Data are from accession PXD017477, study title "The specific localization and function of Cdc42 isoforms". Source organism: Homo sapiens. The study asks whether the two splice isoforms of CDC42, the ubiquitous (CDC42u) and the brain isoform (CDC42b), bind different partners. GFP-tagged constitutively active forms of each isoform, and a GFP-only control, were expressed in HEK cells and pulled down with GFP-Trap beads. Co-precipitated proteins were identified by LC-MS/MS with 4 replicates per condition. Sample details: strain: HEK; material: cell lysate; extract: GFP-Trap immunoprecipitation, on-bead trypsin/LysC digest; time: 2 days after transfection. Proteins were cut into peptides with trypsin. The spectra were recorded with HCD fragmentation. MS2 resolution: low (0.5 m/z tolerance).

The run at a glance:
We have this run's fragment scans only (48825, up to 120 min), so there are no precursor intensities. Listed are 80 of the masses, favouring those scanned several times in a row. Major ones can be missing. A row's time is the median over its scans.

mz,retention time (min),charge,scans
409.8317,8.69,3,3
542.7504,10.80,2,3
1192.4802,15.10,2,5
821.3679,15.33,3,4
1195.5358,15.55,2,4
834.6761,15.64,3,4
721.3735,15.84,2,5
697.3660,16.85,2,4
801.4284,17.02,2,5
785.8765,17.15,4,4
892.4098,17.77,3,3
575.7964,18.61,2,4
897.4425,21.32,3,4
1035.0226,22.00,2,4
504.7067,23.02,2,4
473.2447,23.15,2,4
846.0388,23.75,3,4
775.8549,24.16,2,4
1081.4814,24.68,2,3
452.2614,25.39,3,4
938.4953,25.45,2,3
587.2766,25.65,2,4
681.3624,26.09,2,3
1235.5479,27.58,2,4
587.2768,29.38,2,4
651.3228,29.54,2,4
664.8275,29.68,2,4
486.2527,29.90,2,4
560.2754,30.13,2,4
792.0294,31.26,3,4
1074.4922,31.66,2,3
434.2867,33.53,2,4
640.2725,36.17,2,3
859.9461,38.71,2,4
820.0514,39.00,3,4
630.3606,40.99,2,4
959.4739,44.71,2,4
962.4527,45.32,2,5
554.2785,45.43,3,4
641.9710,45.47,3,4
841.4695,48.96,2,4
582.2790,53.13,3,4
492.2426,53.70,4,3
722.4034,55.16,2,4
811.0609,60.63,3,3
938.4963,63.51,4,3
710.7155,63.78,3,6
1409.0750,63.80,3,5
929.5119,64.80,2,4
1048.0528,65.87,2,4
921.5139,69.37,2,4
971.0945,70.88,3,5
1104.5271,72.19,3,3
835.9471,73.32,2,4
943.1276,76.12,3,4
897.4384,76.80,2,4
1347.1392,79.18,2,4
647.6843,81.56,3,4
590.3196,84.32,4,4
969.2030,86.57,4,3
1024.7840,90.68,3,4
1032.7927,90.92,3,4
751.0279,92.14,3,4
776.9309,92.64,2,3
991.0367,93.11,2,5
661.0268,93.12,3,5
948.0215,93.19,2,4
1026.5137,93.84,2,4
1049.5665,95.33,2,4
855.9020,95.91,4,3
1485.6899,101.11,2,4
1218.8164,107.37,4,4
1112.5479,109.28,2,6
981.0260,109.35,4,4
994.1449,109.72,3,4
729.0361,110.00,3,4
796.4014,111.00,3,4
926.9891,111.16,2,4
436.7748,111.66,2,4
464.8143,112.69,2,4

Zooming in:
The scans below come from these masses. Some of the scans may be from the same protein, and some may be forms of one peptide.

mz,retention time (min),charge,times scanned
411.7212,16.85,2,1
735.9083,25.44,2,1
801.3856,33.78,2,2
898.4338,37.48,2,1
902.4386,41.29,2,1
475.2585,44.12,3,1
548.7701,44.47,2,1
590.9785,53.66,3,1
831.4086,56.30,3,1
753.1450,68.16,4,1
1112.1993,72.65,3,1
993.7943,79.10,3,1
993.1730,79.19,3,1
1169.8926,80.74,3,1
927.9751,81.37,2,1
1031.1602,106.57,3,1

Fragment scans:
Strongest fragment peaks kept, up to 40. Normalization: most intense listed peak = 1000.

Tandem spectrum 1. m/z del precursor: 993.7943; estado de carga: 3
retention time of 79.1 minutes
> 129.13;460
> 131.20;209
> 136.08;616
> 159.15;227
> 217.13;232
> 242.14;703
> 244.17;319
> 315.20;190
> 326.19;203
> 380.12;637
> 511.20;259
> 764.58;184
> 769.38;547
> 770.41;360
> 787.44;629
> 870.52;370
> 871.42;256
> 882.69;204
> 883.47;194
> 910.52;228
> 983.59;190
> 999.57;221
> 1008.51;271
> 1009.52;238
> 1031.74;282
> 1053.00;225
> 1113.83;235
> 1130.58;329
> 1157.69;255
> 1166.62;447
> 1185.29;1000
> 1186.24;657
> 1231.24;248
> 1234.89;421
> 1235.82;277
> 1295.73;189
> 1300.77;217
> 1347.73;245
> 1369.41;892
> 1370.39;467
Identified fragments: -
Proposed sequence: no confident match

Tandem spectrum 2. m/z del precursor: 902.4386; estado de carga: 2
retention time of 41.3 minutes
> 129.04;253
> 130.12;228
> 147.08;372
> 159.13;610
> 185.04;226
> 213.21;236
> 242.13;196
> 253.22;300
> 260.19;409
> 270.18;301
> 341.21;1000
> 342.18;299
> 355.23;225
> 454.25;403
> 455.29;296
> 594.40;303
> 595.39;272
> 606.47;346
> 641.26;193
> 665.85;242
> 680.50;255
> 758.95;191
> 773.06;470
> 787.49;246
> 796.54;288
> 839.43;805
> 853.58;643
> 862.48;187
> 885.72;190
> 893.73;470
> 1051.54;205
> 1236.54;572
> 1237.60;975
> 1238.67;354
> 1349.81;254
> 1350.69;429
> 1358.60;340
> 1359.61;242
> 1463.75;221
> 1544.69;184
Identified fragments:
  147.08 y1
  260.19 y2
  270.18 b2
  606.47 b10 2+
  1358.60 b11
  1544.69 b12
  773.06 b12 2+
  129.04 y1-H2O
  758.95 y12-H2O 2+
  253.22 b2-NH3
  242.13 a2 or y2-H2O
  893.73 parent-H2O 2+
  159.13 imm(W)
  1359.61 b11 M+1
Proposed sequence: IRPHEMTENCFWIK (strong, 90%)
From: Protein diaphanous homolog 3 (DIAPH3, Q9NSV4)

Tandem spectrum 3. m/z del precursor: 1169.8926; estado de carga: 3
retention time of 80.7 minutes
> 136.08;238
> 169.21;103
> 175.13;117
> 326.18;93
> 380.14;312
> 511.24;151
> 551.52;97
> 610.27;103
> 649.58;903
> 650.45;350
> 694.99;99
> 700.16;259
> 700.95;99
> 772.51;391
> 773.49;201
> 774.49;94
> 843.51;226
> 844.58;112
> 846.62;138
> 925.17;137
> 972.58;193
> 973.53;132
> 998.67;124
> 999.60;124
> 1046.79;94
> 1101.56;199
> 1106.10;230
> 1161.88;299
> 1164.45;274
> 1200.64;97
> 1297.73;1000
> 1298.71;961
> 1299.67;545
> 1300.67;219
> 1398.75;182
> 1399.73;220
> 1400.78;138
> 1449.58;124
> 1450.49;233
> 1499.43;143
Identified fragments:
  175.13 y1
  772.51 y7
  843.51 y8
  972.58 y9
  1101.56 y10
  551.52 y10 2+
  1200.64 y11
  1297.73 y12
  649.58 y12 2+
  1398.75 y13
  700.16 y13 2+
  1449.58 y26 2+
  380.14 b3
  511.24 b4
  610.27 b5
  925.17 b16 2+
  998.67 b17 2+
  1399.73 a13
  136.08 imm(Y)
  773.49 y7 M+1
  844.58 y8 M+1
  973.53 y9 M+1
  1298.71 y12 M+1
Proposed sequence: TDYMVGSYGPRAEEYEFLTPVEEAPKGMLAR via the M+1 peak (very weak, 35%); none of these (moderate, 65%)
From: Rho GDP-dissociation inhibitor 1 (ARHGDIA, P52565), if the peptide is right

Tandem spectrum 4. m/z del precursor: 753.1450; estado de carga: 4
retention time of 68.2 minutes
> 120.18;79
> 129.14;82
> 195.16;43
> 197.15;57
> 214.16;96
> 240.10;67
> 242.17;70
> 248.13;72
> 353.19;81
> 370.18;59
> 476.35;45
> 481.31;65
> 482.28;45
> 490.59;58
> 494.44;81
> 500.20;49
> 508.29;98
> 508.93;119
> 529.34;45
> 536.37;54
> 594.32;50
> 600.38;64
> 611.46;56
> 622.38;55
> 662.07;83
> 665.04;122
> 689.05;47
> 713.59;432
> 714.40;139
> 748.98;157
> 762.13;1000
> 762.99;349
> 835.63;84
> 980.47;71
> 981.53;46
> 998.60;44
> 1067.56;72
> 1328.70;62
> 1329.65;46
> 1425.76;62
Identified fragments:
  248.13 y2
  622.38 y5
  1328.70 y11
  665.04 y11 2+
  1425.76 y12
  713.59 y12 2+
  762.13 y13 2+
  508.29 y13 3+
  835.63 y14 2+
  242.17 b2
  370.18 b3
  611.46 b5
  129.14 y1-H2O
  476.35 y4-H2O
  353.19 b3-NH3
  481.31 b4-NH3
  594.32 b5-NH3
  980.47 b8-NH3
  662.07 b11-H2O 2+
  214.16 a2
  494.44 y4 or y8 2+
  748.98 parent-H2O 4+
  120.18 imm(F)
  981.53 b8-NH3 M+1
  1329.65 y11 M+1
Proposed sequence: QLQQLEKELETFPPPEDLHDKFVTK (strong, 90%)
From: Protein diaphanous homolog 3 (DIAPH3, Q9NSV4)

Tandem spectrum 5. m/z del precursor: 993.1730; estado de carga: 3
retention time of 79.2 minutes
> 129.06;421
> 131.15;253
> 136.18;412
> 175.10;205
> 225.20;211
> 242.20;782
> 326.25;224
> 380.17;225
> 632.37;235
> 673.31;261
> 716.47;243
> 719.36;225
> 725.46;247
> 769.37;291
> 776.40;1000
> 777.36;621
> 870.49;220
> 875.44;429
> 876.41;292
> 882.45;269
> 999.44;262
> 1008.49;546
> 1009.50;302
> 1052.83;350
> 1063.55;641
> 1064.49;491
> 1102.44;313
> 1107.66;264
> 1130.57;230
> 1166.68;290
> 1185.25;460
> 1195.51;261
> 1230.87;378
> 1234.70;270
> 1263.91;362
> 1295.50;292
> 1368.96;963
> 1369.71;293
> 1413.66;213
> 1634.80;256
Identified fragments:
  1008.49 y9
  1107.66 y10
  1634.80 y15
  882.45 y16 2+
  1052.83 y19 2+
  1230.87 y22 2+
  1368.96 y24 2+
  242.20 b2
  129.06 y1-H2O
  225.20 b2-NH3
  769.37 y14 2+ or b13-H2O 2+
  1102.44 b9 or y20 2+
  1295.50 y23 2+ or b23 2+
  1009.50 y9 M+1
Proposed sequence: LQFEEQVNNIKPDIMAVSTACEEIKK (strong, 90%)
From: Protein diaphanous homolog 3 (DIAPH3, Q9NSV4)

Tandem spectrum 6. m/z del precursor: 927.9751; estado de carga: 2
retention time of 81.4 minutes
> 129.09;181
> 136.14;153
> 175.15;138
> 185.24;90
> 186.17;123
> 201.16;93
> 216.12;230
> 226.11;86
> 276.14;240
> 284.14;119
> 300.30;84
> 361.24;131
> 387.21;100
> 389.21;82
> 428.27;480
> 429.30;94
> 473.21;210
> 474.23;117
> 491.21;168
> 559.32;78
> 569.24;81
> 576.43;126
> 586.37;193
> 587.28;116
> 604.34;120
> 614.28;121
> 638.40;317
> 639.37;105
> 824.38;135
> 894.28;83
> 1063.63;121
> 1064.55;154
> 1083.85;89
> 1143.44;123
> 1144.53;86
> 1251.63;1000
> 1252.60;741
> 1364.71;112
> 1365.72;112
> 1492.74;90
Identified fragments:
  428.27 y4
  638.40 y6
  1251.63 y12
  1364.71 y13
  1492.74 y15
  216.12 b2
  491.21 b5
  604.34 b6
  129.09 y1-H2O
  473.21 b5-H2O
  586.37 b6-H2O
  429.30 y4 M+1
  639.37 y6 M+1
  1252.60 y12 M+1
  1365.72 y13 M+1
Proposed sequence: SQFGALPADCNIPLPPSK (strong, 90%)
From: Protein diaphanous homolog 3 (DIAPH3, Q9NSV4)

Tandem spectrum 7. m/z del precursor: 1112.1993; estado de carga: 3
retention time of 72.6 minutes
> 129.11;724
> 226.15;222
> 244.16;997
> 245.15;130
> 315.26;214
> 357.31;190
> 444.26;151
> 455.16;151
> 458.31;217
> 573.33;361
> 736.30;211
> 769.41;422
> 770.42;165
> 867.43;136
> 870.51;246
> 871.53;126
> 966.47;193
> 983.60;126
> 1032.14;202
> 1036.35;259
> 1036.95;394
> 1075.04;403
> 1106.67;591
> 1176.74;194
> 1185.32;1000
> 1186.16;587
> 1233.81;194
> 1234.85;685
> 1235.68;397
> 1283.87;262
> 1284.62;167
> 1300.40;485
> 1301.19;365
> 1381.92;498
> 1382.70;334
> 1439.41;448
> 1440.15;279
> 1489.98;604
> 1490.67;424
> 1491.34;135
Identified fragments:
  244.16 y2
  315.26 y3
  444.26 y4
  769.41 y7
  870.51 y8
  983.60 y9
  1185.32 y21 2+
  1234.85 y22 2+
  1300.40 y23 2+
  1439.41 y25 2+
  1489.98 y26 2+
  1036.35 y27 3+
  357.31 b3
  458.31 b4
  736.30 b6
  867.43 b7
  966.47 b8
  1176.74 b20 2+
  1283.87 b22 2+
  129.11 y1-H2O
  226.15 y2-H2O
  573.33 y5 or b5
  1381.92 y24 2+ or b24 2+
  770.42 y7 M+1
  871.53 y8 M+1
Proposed sequence: IDKTDYMVGSYGPRAEEYEFLTPVEEAPK (strong, 90%)
From: Rho GDP-dissociation inhibitor 1 (ARHGDIA, P52565)

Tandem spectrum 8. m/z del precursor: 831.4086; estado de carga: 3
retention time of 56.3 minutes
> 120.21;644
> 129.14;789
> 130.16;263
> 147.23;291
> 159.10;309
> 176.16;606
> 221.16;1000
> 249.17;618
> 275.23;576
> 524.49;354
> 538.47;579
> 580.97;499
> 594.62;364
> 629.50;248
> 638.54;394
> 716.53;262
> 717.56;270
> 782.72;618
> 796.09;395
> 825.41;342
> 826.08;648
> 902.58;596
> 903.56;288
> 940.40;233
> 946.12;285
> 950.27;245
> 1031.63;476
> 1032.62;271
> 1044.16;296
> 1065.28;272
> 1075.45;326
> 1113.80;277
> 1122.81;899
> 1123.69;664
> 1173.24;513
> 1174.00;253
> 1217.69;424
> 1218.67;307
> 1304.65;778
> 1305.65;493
Identified fragments:
  147.23 y1
  275.23 y2
  716.53 y6
  902.58 y7
  1031.63 y8
  1217.69 y9
  1304.65 y10
  950.27 y15 2+
  1065.28 y17 2+
  1122.81 y18 2+
  1173.24 y19 2+
  249.17 b2
  1075.45 b9
  538.47 b9 2+
  594.62 b10 2+
  638.54 b11 2+
  796.09 b13 2+
  946.12 b15 2+
  129.14 y1-H2O
  1113.80 y18-H2O 2+
  629.50 b11-H2O 2+
  1044.16 b17-H2O 2+
  221.16 a2
  782.72 y19 3+ or b19 3+
  825.41 parent-H2O 3+
  120.21 imm(F)
  159.10 imm(W)
  903.56 y7 M+1
  1032.62 y8 M+1
  1218.67 y9 M+1
  1305.65 y10 M+1
Proposed sequence: FTDDDKTDHLSWEWNLTIKK (very strong, 99%)
From: Rho GDP-dissociation inhibitor 1 (ARHGDIA, P52565)

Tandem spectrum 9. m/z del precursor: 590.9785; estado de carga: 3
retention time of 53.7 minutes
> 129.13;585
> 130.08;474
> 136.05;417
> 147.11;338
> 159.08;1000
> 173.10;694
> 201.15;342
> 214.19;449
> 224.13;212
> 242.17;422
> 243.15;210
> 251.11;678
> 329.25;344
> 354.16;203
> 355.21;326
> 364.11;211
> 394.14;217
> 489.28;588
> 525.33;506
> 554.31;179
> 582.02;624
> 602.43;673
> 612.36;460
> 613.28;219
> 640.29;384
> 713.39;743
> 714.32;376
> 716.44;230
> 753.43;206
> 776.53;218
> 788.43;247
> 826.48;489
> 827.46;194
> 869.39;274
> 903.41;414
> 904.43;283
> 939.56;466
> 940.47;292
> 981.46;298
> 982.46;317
Relative to scan 8, the neutral mass is about 721.29 Da lighter. The peaks in common include that scan's y1 and y6. Shifted by that mass: scan 8's b9 to 354.16 (b3 here).
Identified fragments:
  147.11 y1
  489.28 y4
  602.43 y5
  716.44 y6
  354.16 b3
  554.31 b5
  869.39 b7
  129.13 y1-H2O
  159.08 imm(W)
Proposed sequence: TDHLSWEWNLTIKK (very strong, 99%)
From: Rho GDP-dissociation inhibitor 1 (ARHGDIA, P52565)

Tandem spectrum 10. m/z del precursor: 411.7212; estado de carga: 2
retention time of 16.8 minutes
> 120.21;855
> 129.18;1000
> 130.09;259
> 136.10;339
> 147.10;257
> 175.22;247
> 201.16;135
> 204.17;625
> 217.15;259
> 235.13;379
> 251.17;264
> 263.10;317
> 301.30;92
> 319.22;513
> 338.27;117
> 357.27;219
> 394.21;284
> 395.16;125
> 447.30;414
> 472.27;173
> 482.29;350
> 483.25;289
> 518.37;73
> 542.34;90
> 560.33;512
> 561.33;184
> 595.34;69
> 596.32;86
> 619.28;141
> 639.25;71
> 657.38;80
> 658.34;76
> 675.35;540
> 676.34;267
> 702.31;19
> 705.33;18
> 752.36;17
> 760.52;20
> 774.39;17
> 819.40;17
Identified fragments:
  147.10 y1
  204.17 y2
  319.22 y3
  482.29 y4
  595.34 y5
  619.28 b5
  129.18 y1-H2O
  136.10 imm(Y)
Proposed sequence: QVLYDGK (very strong, 99%)
From: Neurobeachin (NBEA, Q8NFP9)

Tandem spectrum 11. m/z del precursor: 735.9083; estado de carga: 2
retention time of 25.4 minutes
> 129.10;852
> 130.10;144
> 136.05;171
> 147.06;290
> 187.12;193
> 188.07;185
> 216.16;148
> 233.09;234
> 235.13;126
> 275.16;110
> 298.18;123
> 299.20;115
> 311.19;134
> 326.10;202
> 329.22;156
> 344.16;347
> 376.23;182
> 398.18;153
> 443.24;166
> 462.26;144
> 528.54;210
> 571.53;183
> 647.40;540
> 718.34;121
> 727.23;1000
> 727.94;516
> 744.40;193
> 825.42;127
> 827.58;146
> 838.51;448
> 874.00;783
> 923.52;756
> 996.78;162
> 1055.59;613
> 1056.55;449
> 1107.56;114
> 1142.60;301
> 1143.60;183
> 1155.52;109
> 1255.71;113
Identified fragments:
  147.06 y1
  827.58 y7
  1055.59 y9
  528.54 y9 2+
  1142.60 y10
  1255.71 y11
  216.16 b2
  329.22 b3
  129.10 y1-H2O
  311.19 b3-H2O
  398.18 b4-H2O
  727.23 parent-H2O 2+
  1056.55 y9 M+1
  1143.60 y10 M+1
Proposed sequence: QSLSPMSQRPVLK (strong, 90%)
From: Protein diaphanous homolog 3 (DIAPH3, Q9NSV4)

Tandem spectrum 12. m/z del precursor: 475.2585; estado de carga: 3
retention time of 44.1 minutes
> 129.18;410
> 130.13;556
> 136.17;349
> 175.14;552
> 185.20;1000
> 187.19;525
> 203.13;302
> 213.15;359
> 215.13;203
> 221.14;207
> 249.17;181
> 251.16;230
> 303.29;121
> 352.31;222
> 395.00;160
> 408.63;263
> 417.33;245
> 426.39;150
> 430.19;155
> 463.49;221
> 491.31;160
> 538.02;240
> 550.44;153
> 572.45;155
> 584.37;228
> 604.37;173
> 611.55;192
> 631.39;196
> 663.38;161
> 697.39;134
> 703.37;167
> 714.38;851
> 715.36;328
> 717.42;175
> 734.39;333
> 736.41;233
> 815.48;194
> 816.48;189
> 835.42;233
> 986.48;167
Identified fragments:
  631.39 y5
  249.17 y6 3+
  815.48 y7
  408.63 y7 2+
  538.02 y9 2+
  611.55 y10 2+
  203.13 b2
  129.18 y1-H2O
  185.20 b2-H2O
  175.14 a2
Proposed sequence: TTFMQAIKENIK (very strong, 99%)
From: Protein diaphanous homolog 3 (DIAPH3, Q9NSV4)

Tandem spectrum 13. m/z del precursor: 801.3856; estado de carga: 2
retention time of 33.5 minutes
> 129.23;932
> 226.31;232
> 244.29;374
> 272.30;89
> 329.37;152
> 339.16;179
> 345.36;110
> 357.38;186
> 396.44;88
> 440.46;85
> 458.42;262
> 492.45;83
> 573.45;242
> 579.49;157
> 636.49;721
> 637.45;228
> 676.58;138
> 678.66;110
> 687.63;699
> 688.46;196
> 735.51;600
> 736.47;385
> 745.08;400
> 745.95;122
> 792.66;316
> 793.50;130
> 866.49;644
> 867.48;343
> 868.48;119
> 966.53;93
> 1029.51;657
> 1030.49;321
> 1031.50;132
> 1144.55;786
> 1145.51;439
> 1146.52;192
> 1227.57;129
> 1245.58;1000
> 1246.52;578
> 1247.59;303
Compared with scan 7, the neutral mass is about 1732.82 Da lighter. Shared peaks include that scan's b3, b4 and b8.
Identified fragments:
  272.30 y2
  492.45 y4
  579.49 y5
  636.49 y6
  735.51 y7
  866.49 y8
  1029.51 y9
  1144.55 y10
  1245.58 y11
  687.63 y12 2+
  745.08 y13 2+
  357.38 b3
  458.42 b4
  573.45 b5
  966.53 b8
  1227.57 y11-H2O
  678.66 y12-H2O 2+
  339.16 b3-H2O
  440.46 b4-H2O
  329.37 y3 or a3
  792.66 parent-H2O 2+
  637.45 y6 M+1
  1030.49 y9 M+1
  1145.51 y10 M+1
  1246.52 y11 M+1
Proposed sequence: IDKTDYMVGSYGPR (very strong, 99%)
From: Rho GDP-dissociation inhibitor 1 (ARHGDIA, P52565)

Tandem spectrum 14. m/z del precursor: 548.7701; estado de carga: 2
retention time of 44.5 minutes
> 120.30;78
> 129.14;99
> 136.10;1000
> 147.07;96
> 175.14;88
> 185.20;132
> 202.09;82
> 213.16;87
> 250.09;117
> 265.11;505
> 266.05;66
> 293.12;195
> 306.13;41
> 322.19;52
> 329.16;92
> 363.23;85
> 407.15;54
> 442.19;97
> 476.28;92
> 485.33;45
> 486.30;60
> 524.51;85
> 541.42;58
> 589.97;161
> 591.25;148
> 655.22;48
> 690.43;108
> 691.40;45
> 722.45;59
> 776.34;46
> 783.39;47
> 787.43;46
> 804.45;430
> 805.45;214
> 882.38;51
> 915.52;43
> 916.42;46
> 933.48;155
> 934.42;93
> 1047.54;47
Identified fragments:
  147.07 y1
  250.09 y2
  363.23 y3
  476.28 y4
  591.25 y5
  690.43 y6
  804.45 y7
  933.48 y8
  293.12 b2
  407.15 b3
  129.14 y1-H2O
  787.43 y7-NH3
  915.52 y8-H2O
  916.42 y8-NH3
  265.11 a2
  691.40 y6 M+1
  805.45 y7 M+1
  934.42 y8 M+1
Proposed sequence: YENVDLLCK (strong, 90%)
From: Protein diaphanous homolog 3 (DIAPH3, Q9NSV4)

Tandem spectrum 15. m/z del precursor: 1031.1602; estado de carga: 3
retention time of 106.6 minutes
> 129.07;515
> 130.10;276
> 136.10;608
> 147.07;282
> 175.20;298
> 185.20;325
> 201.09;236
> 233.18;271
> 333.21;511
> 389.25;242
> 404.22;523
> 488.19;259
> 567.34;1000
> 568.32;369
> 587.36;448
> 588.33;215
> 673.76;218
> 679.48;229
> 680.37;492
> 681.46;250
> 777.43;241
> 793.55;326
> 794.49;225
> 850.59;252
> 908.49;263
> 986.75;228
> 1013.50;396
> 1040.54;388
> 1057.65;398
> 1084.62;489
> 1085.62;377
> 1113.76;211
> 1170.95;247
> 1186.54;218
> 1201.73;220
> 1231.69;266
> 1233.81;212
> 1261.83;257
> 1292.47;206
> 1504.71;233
Identified fragments:
  147.07 y1
  333.21 y3
  404.22 y4
  567.34 y5
  680.37 y6
  908.49 y8
  1292.47 y25 2+
  679.48 b7
  850.59 b9
  1013.50 b10
  1084.62 b11
  1231.69 b12
  673.76 b14 2+
  129.07 y1-H2O
  793.55 b8 or y7
  136.10 imm(Y)
  568.32 y5 M+1
  681.46 y6 M+1
  1085.62 b11 M+1
Proposed sequence: KPVIAAVNGYAFGGGCELAMMCDIIYAGEK (strong, 90%)
From: Enoyl-CoA hydratase, mitochondrial (ECHS1, P30084)

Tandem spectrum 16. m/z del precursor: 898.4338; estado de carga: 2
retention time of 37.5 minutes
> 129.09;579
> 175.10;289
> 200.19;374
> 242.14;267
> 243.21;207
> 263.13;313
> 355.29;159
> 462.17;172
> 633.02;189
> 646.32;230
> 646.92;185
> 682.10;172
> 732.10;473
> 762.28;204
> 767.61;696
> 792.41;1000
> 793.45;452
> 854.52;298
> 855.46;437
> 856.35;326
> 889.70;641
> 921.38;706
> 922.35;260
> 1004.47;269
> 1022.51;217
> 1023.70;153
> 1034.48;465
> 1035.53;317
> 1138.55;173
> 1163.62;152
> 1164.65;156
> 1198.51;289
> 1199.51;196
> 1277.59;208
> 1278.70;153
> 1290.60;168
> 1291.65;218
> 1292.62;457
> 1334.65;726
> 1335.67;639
Identified fragments:
  175.10 y1
  792.41 y7
  921.38 y8
  1034.48 y9
  1163.62 y10
  1277.59 y11
  1334.65 y12
  732.10 y13 2+
  767.61 y14 2+
  263.13 b2
  462.17 b4
  762.28 b7
  1004.47 b9
  682.10 b12 2+
  1198.51 b11-NH3
  889.70 parent-H2O 2+
  793.45 y7 M+1
  922.35 y8 M+1
  1035.53 y9 M+1
  1199.51 b11-NH3 M+1
  1278.70 y11 M+1
  1335.67 y12 M+1
Proposed sequence: FDAKGNEIEPNFSATR (very strong, 99%)
From: Arpin (ARPIN, Q7Z6K5)

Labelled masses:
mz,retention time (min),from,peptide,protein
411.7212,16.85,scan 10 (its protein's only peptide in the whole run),QVLYDGK,NBEA (rests on one peptide)
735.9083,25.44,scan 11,QSLSPMSQRPVLK,DIAPH3
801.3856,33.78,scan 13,IDKTDYMVGSYGPR,ARHGDIA
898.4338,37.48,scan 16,FDAKGNEIEPNFSATR,ARPIN
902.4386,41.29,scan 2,IRPHEMTENCFWIK,DIAPH3
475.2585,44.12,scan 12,TTFMQAIKENIK,DIAPH3
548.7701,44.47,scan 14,YENVDLLCK,DIAPH3
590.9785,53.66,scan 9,TDHLSWEWNLTIKK,ARHGDIA
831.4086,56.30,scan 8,FTDDDKTDHLSWEWNLTIKK,ARHGDIA
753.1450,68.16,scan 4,QLQQLEKELETFPPPEDLHDKFVTK,DIAPH3
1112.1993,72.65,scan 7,IDKTDYMVGSYGPRAEEYEFLTPVEEAPK,ARHGDIA
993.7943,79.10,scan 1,unassigned,-
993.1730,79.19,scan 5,LQFEEQVNNIKPDIMAVSTACEEIKK,DIAPH3
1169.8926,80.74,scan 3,TDYMVGSYGPRAEEYEFLTPVEEAPKGMLAR via the M+1 peak (only a guess),"ARHGDIA, if the peptide is right"
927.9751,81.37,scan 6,SQFGALPADCNIPLPPSK,DIAPH3
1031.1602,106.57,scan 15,KPVIAAVNGYAFGGGCELAMMCDIIYAGEK,ECHS1

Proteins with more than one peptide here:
- Scans 2, 4, 5, 6, 11, 12 and 14: 7 peptides of Protein diaphanous homolog 3 (DIAPH3, Q9NSV4). These scans cover residues 549-566, 654-667, 673-681, 807-832, 928-952, 1006-1017 and 1090-1102 of its 1193 residues.
- Scans 7, 8, 9 and 13: 4 peptides of Rho GDP-dissociation inhibitor 1 (ARHGDIA, P52565). These scans cover residues 139-167 and 181-200 of its 204 residues. Scan 3 may belong here too.